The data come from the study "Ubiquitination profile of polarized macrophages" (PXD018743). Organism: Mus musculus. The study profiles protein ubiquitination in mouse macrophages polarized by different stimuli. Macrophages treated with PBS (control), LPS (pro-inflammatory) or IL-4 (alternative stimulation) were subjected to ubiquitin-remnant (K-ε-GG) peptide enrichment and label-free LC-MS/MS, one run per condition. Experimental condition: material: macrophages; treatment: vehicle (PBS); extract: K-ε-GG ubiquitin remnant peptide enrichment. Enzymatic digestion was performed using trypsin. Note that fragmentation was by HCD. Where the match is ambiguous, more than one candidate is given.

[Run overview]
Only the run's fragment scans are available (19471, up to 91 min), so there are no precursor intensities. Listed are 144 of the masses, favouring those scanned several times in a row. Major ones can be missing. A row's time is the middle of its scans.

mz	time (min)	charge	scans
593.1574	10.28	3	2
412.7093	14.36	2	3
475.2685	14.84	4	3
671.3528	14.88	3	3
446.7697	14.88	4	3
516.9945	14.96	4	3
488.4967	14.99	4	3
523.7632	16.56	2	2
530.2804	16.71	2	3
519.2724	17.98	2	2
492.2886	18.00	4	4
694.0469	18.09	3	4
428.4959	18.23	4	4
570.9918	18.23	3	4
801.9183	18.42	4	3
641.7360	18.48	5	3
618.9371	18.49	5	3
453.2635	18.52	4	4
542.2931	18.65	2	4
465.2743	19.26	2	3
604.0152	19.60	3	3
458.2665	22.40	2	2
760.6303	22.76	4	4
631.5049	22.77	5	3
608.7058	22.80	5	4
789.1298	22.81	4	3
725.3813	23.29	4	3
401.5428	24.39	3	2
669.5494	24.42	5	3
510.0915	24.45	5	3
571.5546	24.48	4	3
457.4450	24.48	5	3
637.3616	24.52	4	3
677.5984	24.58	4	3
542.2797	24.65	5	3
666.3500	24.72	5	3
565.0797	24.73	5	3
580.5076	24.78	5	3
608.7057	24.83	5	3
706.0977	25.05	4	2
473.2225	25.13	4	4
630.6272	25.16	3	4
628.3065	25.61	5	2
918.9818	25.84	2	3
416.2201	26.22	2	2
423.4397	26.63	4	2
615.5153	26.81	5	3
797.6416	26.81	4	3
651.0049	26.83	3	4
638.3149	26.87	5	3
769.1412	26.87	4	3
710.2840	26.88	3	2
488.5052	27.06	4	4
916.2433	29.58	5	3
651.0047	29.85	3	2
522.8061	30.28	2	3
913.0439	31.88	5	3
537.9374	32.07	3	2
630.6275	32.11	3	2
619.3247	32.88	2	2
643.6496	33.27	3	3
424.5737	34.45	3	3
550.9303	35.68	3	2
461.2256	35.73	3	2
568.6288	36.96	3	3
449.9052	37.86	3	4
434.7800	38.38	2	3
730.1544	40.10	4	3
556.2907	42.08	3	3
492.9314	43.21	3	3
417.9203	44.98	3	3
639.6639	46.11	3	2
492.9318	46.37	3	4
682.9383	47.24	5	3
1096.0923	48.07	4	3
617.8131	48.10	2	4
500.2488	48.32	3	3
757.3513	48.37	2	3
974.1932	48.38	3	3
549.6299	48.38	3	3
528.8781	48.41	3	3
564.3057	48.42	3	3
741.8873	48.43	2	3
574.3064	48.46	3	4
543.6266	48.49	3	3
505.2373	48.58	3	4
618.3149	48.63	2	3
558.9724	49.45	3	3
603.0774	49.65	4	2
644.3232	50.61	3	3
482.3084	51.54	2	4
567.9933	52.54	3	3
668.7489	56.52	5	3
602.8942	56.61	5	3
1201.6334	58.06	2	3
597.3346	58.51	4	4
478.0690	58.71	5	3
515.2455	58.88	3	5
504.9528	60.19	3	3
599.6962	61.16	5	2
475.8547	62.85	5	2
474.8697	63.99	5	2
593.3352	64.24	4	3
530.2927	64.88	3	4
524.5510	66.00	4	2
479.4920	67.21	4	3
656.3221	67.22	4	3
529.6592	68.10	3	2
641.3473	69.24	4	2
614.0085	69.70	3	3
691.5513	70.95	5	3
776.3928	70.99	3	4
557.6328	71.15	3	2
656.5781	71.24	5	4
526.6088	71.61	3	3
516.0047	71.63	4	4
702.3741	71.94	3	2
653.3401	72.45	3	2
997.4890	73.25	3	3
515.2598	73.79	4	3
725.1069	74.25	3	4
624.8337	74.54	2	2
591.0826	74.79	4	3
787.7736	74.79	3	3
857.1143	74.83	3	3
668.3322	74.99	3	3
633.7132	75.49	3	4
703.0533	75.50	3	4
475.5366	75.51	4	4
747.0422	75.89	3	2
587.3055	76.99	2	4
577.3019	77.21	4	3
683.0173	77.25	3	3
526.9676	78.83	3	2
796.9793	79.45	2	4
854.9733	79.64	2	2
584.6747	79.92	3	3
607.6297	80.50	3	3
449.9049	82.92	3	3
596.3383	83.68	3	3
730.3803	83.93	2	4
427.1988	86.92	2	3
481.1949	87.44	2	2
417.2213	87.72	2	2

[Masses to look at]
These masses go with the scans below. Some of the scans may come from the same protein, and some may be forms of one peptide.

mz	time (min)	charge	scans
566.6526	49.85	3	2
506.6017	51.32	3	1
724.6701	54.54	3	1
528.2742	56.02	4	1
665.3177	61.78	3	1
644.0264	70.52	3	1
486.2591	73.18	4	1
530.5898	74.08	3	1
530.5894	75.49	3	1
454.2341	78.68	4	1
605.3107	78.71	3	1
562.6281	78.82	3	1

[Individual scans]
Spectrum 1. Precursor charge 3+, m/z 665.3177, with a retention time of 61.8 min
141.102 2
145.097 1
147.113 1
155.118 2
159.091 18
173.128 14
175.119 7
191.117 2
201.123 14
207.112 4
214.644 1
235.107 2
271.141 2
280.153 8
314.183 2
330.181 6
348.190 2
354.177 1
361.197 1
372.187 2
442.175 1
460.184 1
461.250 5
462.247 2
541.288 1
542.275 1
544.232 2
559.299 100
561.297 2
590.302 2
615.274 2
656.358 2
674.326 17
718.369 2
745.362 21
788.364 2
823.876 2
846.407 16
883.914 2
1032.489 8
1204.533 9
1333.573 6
Possible peptides:
  LSFAK[+114.0429]EGDWTADPTWR, 99%
Source protein: Interleukin-21 receptor (Il21r, Q9JHX3)
What each peak is:
141.102 2 ?
145.097 1 ?
147.113 1 ?
155.118 2 ?
159.091 18 imm W
173.128 14 a2
175.119 7 y1
191.117 2 ?
201.123 14 b2
207.112 4 SF-CO internal
214.644 1 ?
235.107 2 SF internal
271.141 2 ?
280.153 8 y4++
314.183 2 AK[+114.0429] internal
330.181 6 b3-H2O
348.190 2 b3
354.177 1 K[+114.0429]E-H2O internal
361.197 1 y2
372.187 2 K[+114.0429]E internal
442.175 1 ?
460.184 1 GDWT internal
461.250 5 FAK[+114.0429] internal
462.247 2 y3
541.288 1 y4-H2O
542.275 1 y4-NH3
544.232 2 K[+114.0429]EGD internal
559.299 100 y4
561.297 2 ?
590.302 2 ?
615.274 2 ?
656.358 2 ?
674.326 17 y5
718.369 2 ?
745.362 21 y6
788.364 2 y12++
823.876 2 y13++
846.407 16 y7
883.914 2 ?
1032.489 8 y8
1204.533 9 y10
1333.573 6 y11

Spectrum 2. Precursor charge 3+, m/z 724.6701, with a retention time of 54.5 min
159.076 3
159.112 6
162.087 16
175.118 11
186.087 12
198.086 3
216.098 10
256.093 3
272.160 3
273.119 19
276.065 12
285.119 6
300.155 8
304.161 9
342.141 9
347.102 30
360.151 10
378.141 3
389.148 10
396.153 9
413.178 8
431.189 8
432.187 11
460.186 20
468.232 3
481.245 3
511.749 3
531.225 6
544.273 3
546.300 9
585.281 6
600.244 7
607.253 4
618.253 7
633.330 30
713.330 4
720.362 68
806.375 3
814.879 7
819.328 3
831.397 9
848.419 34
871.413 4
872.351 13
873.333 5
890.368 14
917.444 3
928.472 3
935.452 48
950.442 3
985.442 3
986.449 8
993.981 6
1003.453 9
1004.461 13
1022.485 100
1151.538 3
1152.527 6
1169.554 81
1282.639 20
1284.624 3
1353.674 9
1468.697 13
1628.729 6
Possible peptides:
  SGQSALC[+57.0215]DALFSSQSSK[+114.0429]ER, 99%
Source protein: E3 SUMO-protein ligase RanBP2 (Ranbp2, Q9ERU9)
What each peak is:
159.076 3 SA internal
159.112 6 ?
162.087 16 ?
175.118 11 y1
186.087 12 GQ internal
198.086 3 QS-H2O internal
216.098 10 QS internal
256.093 3 b3-NH3
272.160 3 SAL internal
273.119 19 b3
276.065 12 C[+57.0215]D internal
285.119 6 ?
300.155 8 DAL internal
304.161 9 y2
342.141 9 b4-H2O
347.102 30 C[+57.0215]DA internal
360.151 10 b4
378.141 3 ?
389.148 10 LC[+57.0215]D internal
396.153 9 ?
413.178 8 b5-H2O
431.189 8 b5
432.187 11 ?
460.186 20 ALC[+57.0215]D internal
468.232 3 y7++
481.245 3 ?
511.749 3 y8++
531.225 6 ?
544.273 3 b6
546.300 9 y3
585.281 6 y9++
600.244 7 ?
607.253 4 ?
618.253 7 ?
633.330 30 y4
713.330 4 ?
720.362 68 y5
806.375 3 ?
814.879 7 ?
819.328 3 b8
831.397 9 y6-NH3
848.419 34 y6
871.413 4 y14++
872.351 13 b9-H2O
873.333 5 b9-NH3
890.368 14 b9
917.444 3 y7-H2O
928.472 3 ?
935.452 48 y7
950.442 3 y16++
985.442 3 b10-H2O
986.449 8 ?
993.981 6 ?
1003.453 9 b10
1004.461 13 ?
1022.485 100 y8
1151.538 3 y9-H2O
1152.527 6 y9-NH3
1169.554 81 y9
1282.639 20 y10
1284.624 3 ?
1353.674 9 y11
1468.697 13 y12
1628.729 6 y13

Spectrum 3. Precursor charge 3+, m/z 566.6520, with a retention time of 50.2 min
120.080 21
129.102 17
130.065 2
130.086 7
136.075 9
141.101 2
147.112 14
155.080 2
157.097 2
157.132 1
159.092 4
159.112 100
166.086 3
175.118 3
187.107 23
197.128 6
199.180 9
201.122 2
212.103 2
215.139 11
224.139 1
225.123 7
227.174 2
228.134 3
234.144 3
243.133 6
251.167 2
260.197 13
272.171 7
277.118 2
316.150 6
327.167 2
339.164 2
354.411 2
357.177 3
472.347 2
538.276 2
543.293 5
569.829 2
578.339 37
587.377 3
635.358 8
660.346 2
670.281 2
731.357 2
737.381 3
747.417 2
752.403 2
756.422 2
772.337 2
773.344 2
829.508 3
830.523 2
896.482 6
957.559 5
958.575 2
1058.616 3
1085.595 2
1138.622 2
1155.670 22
Possible peptides:
  SVELNPTQK[+114.0429]DLVLK, 99%
Source protein: E3 SUMO-protein ligase RanBP2 (Ranbp2, Q9ERU9)
What each peak is:
120.080 21 ?
129.102 17 y1-H2O
130.065 2 ?
130.086 7 y1-NH3
136.075 9 ?
141.101 2 ?
147.112 14 y1
155.080 2 ?
157.097 2 ?
157.132 1 ?
159.092 4 ?
159.112 100 a2
166.086 3 ?
175.118 3 ?
187.107 23 b2
197.128 6 ?
199.180 9 ?
201.122 2 ?
212.103 2 NP internal
215.139 11 EL-CO internal
224.139 1 ?
225.123 7 EL-H2O internal
227.174 2 ?
228.134 3 LN internal
234.144 3 ?
243.133 6 EL internal
251.167 2 ?
260.197 13 y2
272.171 7 ?
277.118 2 ?
316.150 6 b3
327.167 2 PTQ internal
339.164 2 ELN-H2O internal
354.411 2 ?
357.177 3 ELN internal
472.347 2 y4
538.276 2 ?
543.293 5 ?
569.829 2 y9-NH3++
578.339 37 y9++
587.377 3 y5
635.358 8 y10++
660.346 2 ?
670.281 2 ?
731.357 2 ?
737.381 3 ?
747.417 2 y12-H2O++
752.403 2 ?
756.422 2 y12++
772.337 2 ?
773.344 2 ?
829.508 3 y6
830.523 2 ?
896.482 6 ?
957.559 5 y7
958.575 2 ?
1058.616 3 y8
1085.595 2 ?
1138.622 2 ?
1155.670 22 y9

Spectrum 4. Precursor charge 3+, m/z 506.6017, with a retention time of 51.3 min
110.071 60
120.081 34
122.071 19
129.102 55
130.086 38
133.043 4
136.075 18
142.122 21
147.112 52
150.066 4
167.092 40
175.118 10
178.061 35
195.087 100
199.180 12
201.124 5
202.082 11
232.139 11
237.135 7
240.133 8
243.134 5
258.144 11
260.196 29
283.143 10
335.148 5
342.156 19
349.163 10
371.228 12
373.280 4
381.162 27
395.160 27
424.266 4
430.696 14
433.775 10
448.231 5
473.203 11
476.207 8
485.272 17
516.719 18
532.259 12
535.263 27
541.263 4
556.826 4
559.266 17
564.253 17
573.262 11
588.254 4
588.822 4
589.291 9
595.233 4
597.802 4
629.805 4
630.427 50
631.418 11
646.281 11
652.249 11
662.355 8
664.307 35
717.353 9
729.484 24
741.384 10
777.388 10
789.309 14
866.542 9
Possible peptides:
  GHFYM[+15.9949]HVGSLLLK, 99%
Source protein: E3 SUMO-protein ligase RanBP2 (Ranbp2, Q9ERU9)
What each peak is:
110.071 60 imm H
120.081 34 imm F
122.071 19 ?
129.102 55 y1-H2O
130.086 38 y1-NH3
133.043 4 ?
136.075 18 imm Y
142.122 21 ?
147.112 52 y1
150.066 4 ?
167.092 40 a2
175.118 10 ?
178.061 35 ?
195.087 100 b2
199.180 12 ?
201.124 5 SL internal
202.082 11 ?
232.139 11 ?
237.135 7 HV internal
240.133 8 GSL-H2O internal
243.134 5 ?
258.144 11 GSL internal
260.196 29 y2
283.143 10 ?
335.148 5 ?
342.156 19 b3
349.163 10 ?
371.228 12 GSLL internal
373.280 4 y3
381.162 27 ?
395.160 27 b6++
424.266 4 ?
430.696 14 ?
433.775 10 y8++
448.231 5 ?
473.203 11 b8++
476.207 8 ?
485.272 17 precursor-CH4SO+++
516.719 18 b9++
532.259 12 ?
535.263 27 ?
541.263 4 ?
556.826 4 y10-CH4SO++
559.266 17 ?
564.253 17 b10-H2O++
573.262 11 b10++
588.254 4 b5-CH4SO
588.822 4 y10++
589.291 9 ?
595.233 4 HFYM[+15.9949] internal
597.802 4 ?
629.805 4 b11++
630.427 50 ?
631.418 11 ?
646.281 11 ?
652.249 11 b5
662.355 8 y11++
664.307 35 ?
717.353 9 ?
729.484 24 y7
741.384 10 ?
777.388 10 ?
789.309 14 b6
866.542 9 y8

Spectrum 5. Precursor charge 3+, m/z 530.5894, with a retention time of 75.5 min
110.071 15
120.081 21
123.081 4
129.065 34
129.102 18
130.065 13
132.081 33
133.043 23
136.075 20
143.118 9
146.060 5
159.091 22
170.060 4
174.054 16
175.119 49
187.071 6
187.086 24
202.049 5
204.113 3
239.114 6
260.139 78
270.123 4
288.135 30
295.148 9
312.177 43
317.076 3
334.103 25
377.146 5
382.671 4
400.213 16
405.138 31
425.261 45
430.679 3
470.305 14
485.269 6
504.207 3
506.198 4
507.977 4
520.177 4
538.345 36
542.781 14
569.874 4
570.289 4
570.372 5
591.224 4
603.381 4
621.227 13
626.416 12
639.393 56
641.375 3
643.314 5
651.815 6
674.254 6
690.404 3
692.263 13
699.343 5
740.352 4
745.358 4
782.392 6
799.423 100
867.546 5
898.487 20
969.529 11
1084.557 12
Possible peptides:
  TWW[+31.9898]DAVC[+57.0215]TLIHR, 90%
Source protein: E3 SUMO-protein ligase RanBP2 (Ranbp2, Q9ERU9)
What each peak is:
110.071 15 imm H
120.081 21 ?
123.081 4 ?
129.065 34 ?
129.102 18 ?
130.065 13 ?
132.081 33 ?
133.043 23 imm C(cam)
136.075 20 ?
143.118 9 ?
146.060 5 ?
159.091 22 imm W
170.060 4 ?
174.054 16 ?
175.119 49 y1
187.071 6 DA internal
187.086 24 ?
202.049 5 ?
204.113 3 ?
239.114 6 ?
260.139 78 a2
270.123 4 b2-H2O
288.135 30 b2
295.148 9 y2-NH3
312.177 43 y2
317.076 3 ?
334.103 25 W[+31.9898]D internal
377.146 5 ?
382.671 4 ?
400.213 16 y6++
405.138 31 W[+31.9898]DA internal
425.261 45 y3
430.679 3 ?
470.305 14 ?
485.269 6 y8++
504.207 3 W[+31.9898]DAV internal
506.198 4 b3
507.977 4 ?
520.177 4 ?
538.345 36 y4
542.781 14 y9++
569.874 4 ?
570.289 4 ?
570.372 5 ?
591.224 4 ?
603.381 4 ?
621.227 13 b4
626.416 12 ?
639.393 56 y5
641.375 3 ?
643.314 5 ?
651.815 6 y10++
674.254 6 b5-H2O
690.404 3 ?
692.263 13 b5
699.343 5 ?
740.352 4 ?
745.358 4 ?
782.392 6 y6-NH3
799.423 100 y6
867.546 5 ?
898.487 20 y7
969.529 11 y8
1084.557 12 y9

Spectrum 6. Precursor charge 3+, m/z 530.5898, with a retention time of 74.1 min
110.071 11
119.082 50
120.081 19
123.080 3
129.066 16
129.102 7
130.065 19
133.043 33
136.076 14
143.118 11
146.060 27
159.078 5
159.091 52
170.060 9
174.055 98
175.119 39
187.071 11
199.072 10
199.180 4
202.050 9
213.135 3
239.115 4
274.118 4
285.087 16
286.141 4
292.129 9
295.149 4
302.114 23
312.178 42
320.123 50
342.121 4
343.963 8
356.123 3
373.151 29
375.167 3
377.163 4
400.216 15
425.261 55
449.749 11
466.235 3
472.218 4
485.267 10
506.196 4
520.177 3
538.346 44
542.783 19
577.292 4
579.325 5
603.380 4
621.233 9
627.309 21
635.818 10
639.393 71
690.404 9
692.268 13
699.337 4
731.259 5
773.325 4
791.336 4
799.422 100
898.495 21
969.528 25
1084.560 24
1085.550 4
Same precursor as scan 5. A modification may sit on another residue here, which would move the fragments between the two sites. Recurring here: that scan's y5, y6, y6++, y7, y8, y8++, y9 and y9++.
Possible peptides:
  TW[+31.9898]WDAVC[+57.0215]TLIHR, 90%
Source protein: E3 SUMO-protein ligase RanBP2 (Ranbp2, Q9ERU9)
What each peak is:
110.071 11 imm H
119.082 50 ?
120.081 19 ?
123.080 3 ?
129.066 16 ?
129.102 7 ?
130.065 19 ?
133.043 33 imm C(cam)
136.076 14 ?
143.118 11 ?
146.060 27 ?
159.078 5 ?
159.091 52 imm W
170.060 9 ?
174.055 98 ?
175.119 39 y1
187.071 11 DA internal
199.072 10 ?
199.180 4 ?
202.050 9 ?
213.135 3 y3++
239.115 4 ?
274.118 4 ?
285.087 16 ?
286.141 4 DAV internal
292.129 9 a2
295.149 4 y2-NH3
302.114 23 b2-H2O
312.178 42 y2
320.123 50 b2
342.121 4 ?
343.963 8 ?
356.123 3 ?
373.151 29 WDA internal
375.167 3 C[+57.0215]TL internal
377.163 4 ?
400.216 15 y6++
425.261 55 y3
449.749 11 y7++
466.235 3 ?
472.218 4 WDAV internal
485.267 10 y8++
506.196 4 b3
520.177 3 ?
538.346 44 y4
542.783 19 y9++
577.292 4 ?
579.325 5 ?
603.380 4 ?
621.233 9 b4
627.309 21 y10-NH3++
635.818 10 y10++
639.393 71 y5
690.404 9 ?
692.268 13 b5
699.337 4 ?
731.259 5 ?
773.325 4 b6-H2O
791.336 4 b6
799.422 100 y6
898.495 21 y7
969.528 25 y8
1084.560 24 y9
1085.550 4 ?

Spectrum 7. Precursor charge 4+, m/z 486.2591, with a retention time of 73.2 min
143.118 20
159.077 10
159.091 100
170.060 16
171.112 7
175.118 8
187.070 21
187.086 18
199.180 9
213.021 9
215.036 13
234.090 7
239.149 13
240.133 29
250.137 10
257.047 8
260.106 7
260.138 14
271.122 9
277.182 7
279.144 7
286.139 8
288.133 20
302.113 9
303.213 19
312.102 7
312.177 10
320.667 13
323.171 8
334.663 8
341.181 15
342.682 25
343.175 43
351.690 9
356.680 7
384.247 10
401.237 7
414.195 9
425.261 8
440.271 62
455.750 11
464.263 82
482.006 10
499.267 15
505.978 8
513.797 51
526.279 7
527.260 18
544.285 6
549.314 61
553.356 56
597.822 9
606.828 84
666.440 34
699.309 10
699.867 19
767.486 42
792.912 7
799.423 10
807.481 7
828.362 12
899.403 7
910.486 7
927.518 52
Possible peptides:
  QKTWWDAVC[+57.0215]TLIHRK, 99%
Source protein: E3 SUMO-protein ligase RanBP2 (Ranbp2, Q9ERU9)
What each peak is:
143.118 20 AV-CO internal
159.077 10 DA-CO internal
159.091 100 imm W
170.060 16 ?
171.112 7 AV internal
175.118 8 ?
187.070 21 DA internal
187.086 18 ?
199.180 9 ?
213.021 9 ?
215.036 13 ?
234.090 7 ?
239.149 13 b2-H2O
240.133 29 b2-NH3
250.137 10 ?
257.047 8 ?
260.106 7 VC[+57.0215] internal
260.138 14 TW-CO internal
271.122 9 ?
277.182 7 y4++
279.144 7 ?
286.139 8 DAV internal
288.133 20 TW internal
302.113 9 WD internal
303.213 19 y2
312.102 7 ?
312.177 10 ?
320.667 13 ?
323.171 8 ?
334.663 8 ?
341.181 15 b3-NH3
342.682 25 ?
343.175 43 ?
351.690 9 ?
356.680 7 b5-H2O++
384.247 10 y6++
401.237 7 ?
414.195 9 b6-H2O++
425.261 8 ?
440.271 62 y3
455.750 11 y7-NH3++
464.263 82 y7++
482.006 10 precursor-NH3++++
499.267 15 ?
505.978 8 ?
513.797 51 y8++
526.279 7 b4-H2O
527.260 18 b4-NH3
544.285 6 b4
549.314 61 y9++
553.356 56 y4
597.822 9 y10-H2O++
606.828 84 y10++
666.440 34 y5
699.309 10 ?
699.867 19 y11++
767.486 42 y6
792.912 7 y12++
799.423 10 ?
807.481 7 ?
828.362 12 b6-NH3
899.403 7 b7-NH3
910.486 7 y7-NH3
927.518 52 y7

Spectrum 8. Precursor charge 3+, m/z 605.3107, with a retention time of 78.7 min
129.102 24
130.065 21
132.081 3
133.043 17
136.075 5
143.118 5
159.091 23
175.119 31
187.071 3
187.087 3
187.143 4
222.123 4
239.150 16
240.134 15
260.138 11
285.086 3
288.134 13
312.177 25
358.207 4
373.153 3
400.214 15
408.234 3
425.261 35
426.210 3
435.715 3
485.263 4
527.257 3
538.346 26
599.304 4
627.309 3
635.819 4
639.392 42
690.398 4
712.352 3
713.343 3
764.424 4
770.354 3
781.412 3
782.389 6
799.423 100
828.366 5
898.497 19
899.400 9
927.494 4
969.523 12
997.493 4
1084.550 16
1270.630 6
Compared with scan 7, this peptide measures about 128.10 Da lighter. Moved by the same mass: scan 7's y2 to 175.119 (y1 here), y3 to 312.177 (y2 here), y4 to 425.261 (y3 here), y5 to 538.346 (y4 here), y6 to 639.392 (y5 here).
Possible peptides:
  QKTWWDAVC[+57.0215]TLIHR, 99%
Source protein: E3 SUMO-protein ligase RanBP2 (Ranbp2, Q9ERU9)
What each peak is:
129.102 24 ?
130.065 21 ?
132.081 3 ?
133.043 17 imm C(cam)
136.075 5 ?
143.118 5 ?
159.091 23 imm W
175.119 31 y1
187.071 3 DA internal
187.087 3 ?
187.143 4 ?
222.123 4 ?
239.150 16 b2-H2O
240.134 15 b2-NH3
260.138 11 TW-CO internal
285.086 3 ?
288.134 13 TW internal
312.177 25 y2
358.207 4 b3
373.153 3 ?
400.214 15 y6++
408.234 3 y3-NH3
425.261 35 y3
426.210 3 ?
435.715 3 ?
485.263 4 y8++
527.257 3 b4-NH3
538.346 26 y4
599.304 4 precursor-H2O+++
627.309 3 y10-NH3++
635.819 4 y10++
639.392 42 y5
690.398 4 ?
712.352 3 b5-H2O
713.343 3 b5-NH3
764.424 4 ?
770.354 3 ?
781.412 3 y6-H2O
782.389 6 y6-NH3
799.423 100 y6
828.366 5 b6-NH3
898.497 19 y7
899.400 9 b7-NH3
927.494 4 ?
969.523 12 y8
997.493 4 b8-H2O
1084.550 16 y9
1270.630 6 y10

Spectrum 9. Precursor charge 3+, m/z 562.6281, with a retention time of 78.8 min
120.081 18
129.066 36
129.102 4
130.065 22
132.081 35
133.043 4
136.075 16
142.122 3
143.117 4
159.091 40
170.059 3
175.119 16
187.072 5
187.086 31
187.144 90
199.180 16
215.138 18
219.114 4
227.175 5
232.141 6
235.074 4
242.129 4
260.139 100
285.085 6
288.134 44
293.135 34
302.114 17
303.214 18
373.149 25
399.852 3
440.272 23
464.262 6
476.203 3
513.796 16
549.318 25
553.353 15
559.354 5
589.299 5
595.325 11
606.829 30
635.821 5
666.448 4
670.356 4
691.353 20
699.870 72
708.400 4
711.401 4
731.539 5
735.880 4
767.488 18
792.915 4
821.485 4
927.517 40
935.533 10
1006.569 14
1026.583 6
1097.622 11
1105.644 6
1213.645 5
Against scan 7, this peptide measures about 256.14 Da lighter. Recurring here: that scan's y6, y7, y7++, y8++, y9++, y10++, y11++ and y12++. Moved by the same mass: that scan's b4 to 288.134 (b2 here).
Possible peptides:
  TWWDAVC[+57.0215]TLIHRK, 90%
Source protein: E3 SUMO-protein ligase RanBP2 (Ranbp2, Q9ERU9)
What each peak is:
120.081 18 ?
129.066 36 ?
129.102 4 y1-H2O
130.065 22 ?
132.081 35 ?
133.043 4 imm C(cam)
136.075 16 ?
142.122 3 ?
143.117 4 ?
159.091 40 imm W
170.059 3 ?
175.119 16 ?
187.072 5 DA internal
187.086 31 ?
187.144 90 TL-CO internal
199.180 16 LI-CO internal
215.138 18 TL internal
219.114 4 ?
227.175 5 LI internal
232.141 6 ?
235.074 4 ?
242.129 4 ?
260.139 100 a2
285.085 6 ?
288.134 44 b2
293.135 34 ?
302.114 17 WD internal
303.214 18 y2
373.149 25 WDA internal
399.852 3 ?
440.272 23 y3
464.262 6 y7++
476.203 3 ?
513.796 16 y8++
549.318 25 y9++
553.353 15 y4
559.354 5 ?
589.299 5 ?
595.325 11 ?
606.829 30 y10++
635.821 5 ?
666.448 4 ?
670.356 4 ?
691.353 20 y11-NH3++
699.870 72 y11++
708.400 4 ?
711.401 4 ?
731.539 5 ?
735.880 4 ?
767.488 18 y6
792.915 4 y12++
821.485 4 ?
927.517 40 y7
935.533 10 ?
1006.569 14 ?
1026.583 6 y8
1097.622 11 y9
1105.644 6 ?
1213.645 5 ?

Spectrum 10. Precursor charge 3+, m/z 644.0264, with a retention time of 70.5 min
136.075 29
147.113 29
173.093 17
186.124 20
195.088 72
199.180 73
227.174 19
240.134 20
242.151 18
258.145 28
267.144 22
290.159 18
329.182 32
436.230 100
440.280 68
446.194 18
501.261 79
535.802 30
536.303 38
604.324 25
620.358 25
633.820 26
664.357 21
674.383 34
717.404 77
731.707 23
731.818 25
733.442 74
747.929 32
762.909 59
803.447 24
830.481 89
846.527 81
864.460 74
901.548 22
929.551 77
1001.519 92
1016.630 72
Possible peptides:
  HGLQPALLVHW[+3.9949]AQSLQK, 90%
Source protein: E3 SUMO-protein ligase RanBP2 (Ranbp2, Q9ERU9)
What each peak is:
136.075 29 ?
147.113 29 y1
173.093 17 ?
186.124 20 ?
195.088 72 b2
199.180 73 LL-CO internal
227.174 19 LL internal
240.134 20 ?
242.151 18 LQ internal
258.145 28 y2-NH3
267.144 22 b5++
290.159 18 b3-H2O
329.182 32 y6-NH3++
436.230 100 b4
440.280 68 ?
446.194 18 ?
501.261 79 y8++
535.802 30 ?
536.303 38 ?
604.324 25 b6
620.358 25 ?
633.820 26 ?
664.357 21 b12++
674.383 34 y6
717.404 77 b7
731.707 23 ?
731.818 25 ?
733.442 74 ?
747.929 32 y13++
762.909 59 b14-H2O++
803.447 24 y14-NH3++
830.481 89 b8
846.527 81 ?
864.460 74 y7
901.548 22 ?
929.551 77 b9
1001.519 92 y8
1016.630 72 ?

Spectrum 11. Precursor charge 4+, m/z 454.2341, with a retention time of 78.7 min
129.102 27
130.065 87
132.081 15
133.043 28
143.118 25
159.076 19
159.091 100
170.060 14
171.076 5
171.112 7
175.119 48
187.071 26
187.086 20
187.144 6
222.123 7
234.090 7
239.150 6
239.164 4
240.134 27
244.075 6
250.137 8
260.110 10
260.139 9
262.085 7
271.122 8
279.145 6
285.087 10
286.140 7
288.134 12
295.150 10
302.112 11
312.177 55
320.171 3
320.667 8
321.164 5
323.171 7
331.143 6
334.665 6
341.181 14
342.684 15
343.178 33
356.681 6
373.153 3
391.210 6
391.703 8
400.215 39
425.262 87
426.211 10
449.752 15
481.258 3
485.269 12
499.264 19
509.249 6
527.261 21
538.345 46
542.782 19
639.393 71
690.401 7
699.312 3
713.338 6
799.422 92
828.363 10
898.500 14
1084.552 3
Same neutral mass as scan 8, at another charge and at about the same time. Shared peaks include scan 8's y3, y4, y5, y6, y6++, y7, y8++ and y9.
Possible peptides:
  QKTWWDAVC[+57.0215]TLIHR, 99%
Source protein: E3 SUMO-protein ligase RanBP2 (Ranbp2, Q9ERU9)
What each peak is:
129.102 27 ?
130.065 87 ?
132.081 15 ?
133.043 28 imm C(cam)
143.118 25 AV-CO internal
159.076 19 DA-CO internal
159.091 100 imm W
170.060 14 ?
171.076 5 ?
171.112 7 AV internal
175.119 48 y1
187.071 26 DA internal
187.086 20 ?
187.144 6 ?
222.123 7 ?
234.090 7 C[+57.0215]T-CO internal
239.150 6 b2-H2O
239.164 4 ?
240.134 27 b2-NH3
244.075 6 C[+57.0215]T-H2O internal
250.137 8 ?
260.110 10 ?
260.139 9 TW-CO internal
262.085 7 C[+57.0215]T internal
271.122 8 ?
279.145 6 ?
285.087 10 ?
286.140 7 DAV internal
288.134 12 TW internal
295.150 10 y2-NH3
302.112 11 WD internal
312.177 55 y2
320.171 3 ?
320.667 8 ?
321.164 5 ?
323.171 7 ?
331.143 6 AVC[+57.0215] internal
334.665 6 ?
341.181 14 b3-NH3
342.684 15 ?
343.178 33 ?
356.681 6 b5-H2O++
373.153 3 WDA internal
391.210 6 y6-H2O++
391.703 8 y6-NH3++
400.215 39 y6++
425.262 87 y3
426.211 10 ?
449.752 15 y7++
481.258 3 ?
485.269 12 y8++
499.264 19 ?
509.249 6 ?
527.261 21 b4-NH3
538.345 46 y4
542.782 19 y9++
639.393 71 y5
690.401 7 ?
699.312 3 ?
713.338 6 b5-NH3
799.422 92 y6
828.363 10 b6-NH3
898.500 14 y7
1084.552 3 y9

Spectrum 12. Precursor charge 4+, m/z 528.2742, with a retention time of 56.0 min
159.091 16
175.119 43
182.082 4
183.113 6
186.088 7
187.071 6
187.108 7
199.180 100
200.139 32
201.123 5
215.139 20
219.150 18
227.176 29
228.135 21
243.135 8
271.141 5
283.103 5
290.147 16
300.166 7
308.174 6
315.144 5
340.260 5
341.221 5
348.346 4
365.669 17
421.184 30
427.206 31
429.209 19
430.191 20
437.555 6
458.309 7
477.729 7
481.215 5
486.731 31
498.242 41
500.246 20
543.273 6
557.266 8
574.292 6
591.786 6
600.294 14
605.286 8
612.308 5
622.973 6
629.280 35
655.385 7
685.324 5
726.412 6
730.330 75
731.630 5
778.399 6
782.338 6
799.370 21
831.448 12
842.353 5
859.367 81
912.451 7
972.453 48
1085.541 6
Possible peptides:
  LIK[+114.0429]GEAGQNLLETMAHDR, 99%
Source protein: E3 SUMO-protein ligase RanBP2 (Ranbp2, Q9ERU9)
What each peak is:
159.091 16 ?
175.119 43 y1
182.082 4 ?
183.113 6 ?
186.088 7 GQ internal
187.071 6 GE internal
187.108 7 ?
199.180 100 a2
200.139 32 NL-CO internal
201.123 5 ?
215.139 20 LE-CO internal
219.150 18 ?
227.176 29 b2
228.135 21 NL internal
243.135 8 LE internal
271.141 5 ?
283.103 5 ?
290.147 16 y2
300.166 7 K[+114.0429]G internal
308.174 6 ?
315.144 5 y5++
340.260 5 ?
341.221 5 ?
348.346 4 ?
365.669 17 y6++
421.184 30 y7-H2O++
427.206 31 y3
429.209 19 K[+114.0429]GE internal
430.191 20 y7++
437.555 6 ?
458.309 7 ?
477.729 7 y8-H2O++
481.215 5 y4-NH3
486.731 31 y8++
498.242 41 y4
500.246 20 K[+114.0429]GEA internal
543.273 6 y9++
557.266 8 ?
574.292 6 ?
591.786 6 y10-NH3++
600.294 14 y10++
605.286 8 ?
612.308 5 ?
622.973 6 ?
629.280 35 y5
655.385 7 b5
685.324 5 ?
726.412 6 b6
730.330 75 y6
731.630 5 ?
778.399 6 ?
782.338 6 ?
799.370 21 ?
831.448 12 ?
842.353 5 y7-NH3
859.367 81 y7
912.451 7 ?
972.453 48 y8
1085.541 6 y9

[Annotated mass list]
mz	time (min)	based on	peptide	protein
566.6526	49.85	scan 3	SVELNPTQK[+114.0429]DLVLK	Ranbp2
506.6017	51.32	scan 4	GHFYM[+15.9949]HVGSLLLK	Ranbp2
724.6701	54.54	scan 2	SGQSALC[+57.0215]DALFSSQSSK[+114.0429]ER	Ranbp2
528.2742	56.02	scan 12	LIK[+114.0429]GEAGQNLLETMAHDR	Ranbp2
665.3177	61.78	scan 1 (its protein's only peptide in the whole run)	LSFAK[+114.0429]EGDWTADPTWR	Il21r (rests on one peptide)
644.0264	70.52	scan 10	HGLQPALLVHW[+3.9949]AQSLQK	Ranbp2
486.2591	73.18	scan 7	QKTWWDAVC[+57.0215]TLIHRK	Ranbp2
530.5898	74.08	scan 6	TW[+31.9898]WDAVC[+57.0215]TLIHR	Ranbp2
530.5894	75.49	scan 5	TWW[+31.9898]DAVC[+57.0215]TLIHR	Ranbp2
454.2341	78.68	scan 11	QKTWWDAVC[+57.0215]TLIHR	Ranbp2
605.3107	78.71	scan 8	QKTWWDAVC[+57.0215]TLIHR	Ranbp2
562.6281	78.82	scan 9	TWWDAVC[+57.0215]TLIHRK	Ranbp2

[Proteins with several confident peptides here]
- Scans 2, 3, 4, 5, 6, 7, 8, 9, 10, 11 and 12: 9 peptides of E3 SUMO-protein ligase RanBP2 (Ranbp2, Q9ERU9). These scans cover residues 86-99, 288-300, 333-350, 380-398, 528-542 and 568-584 of its 3053 residues.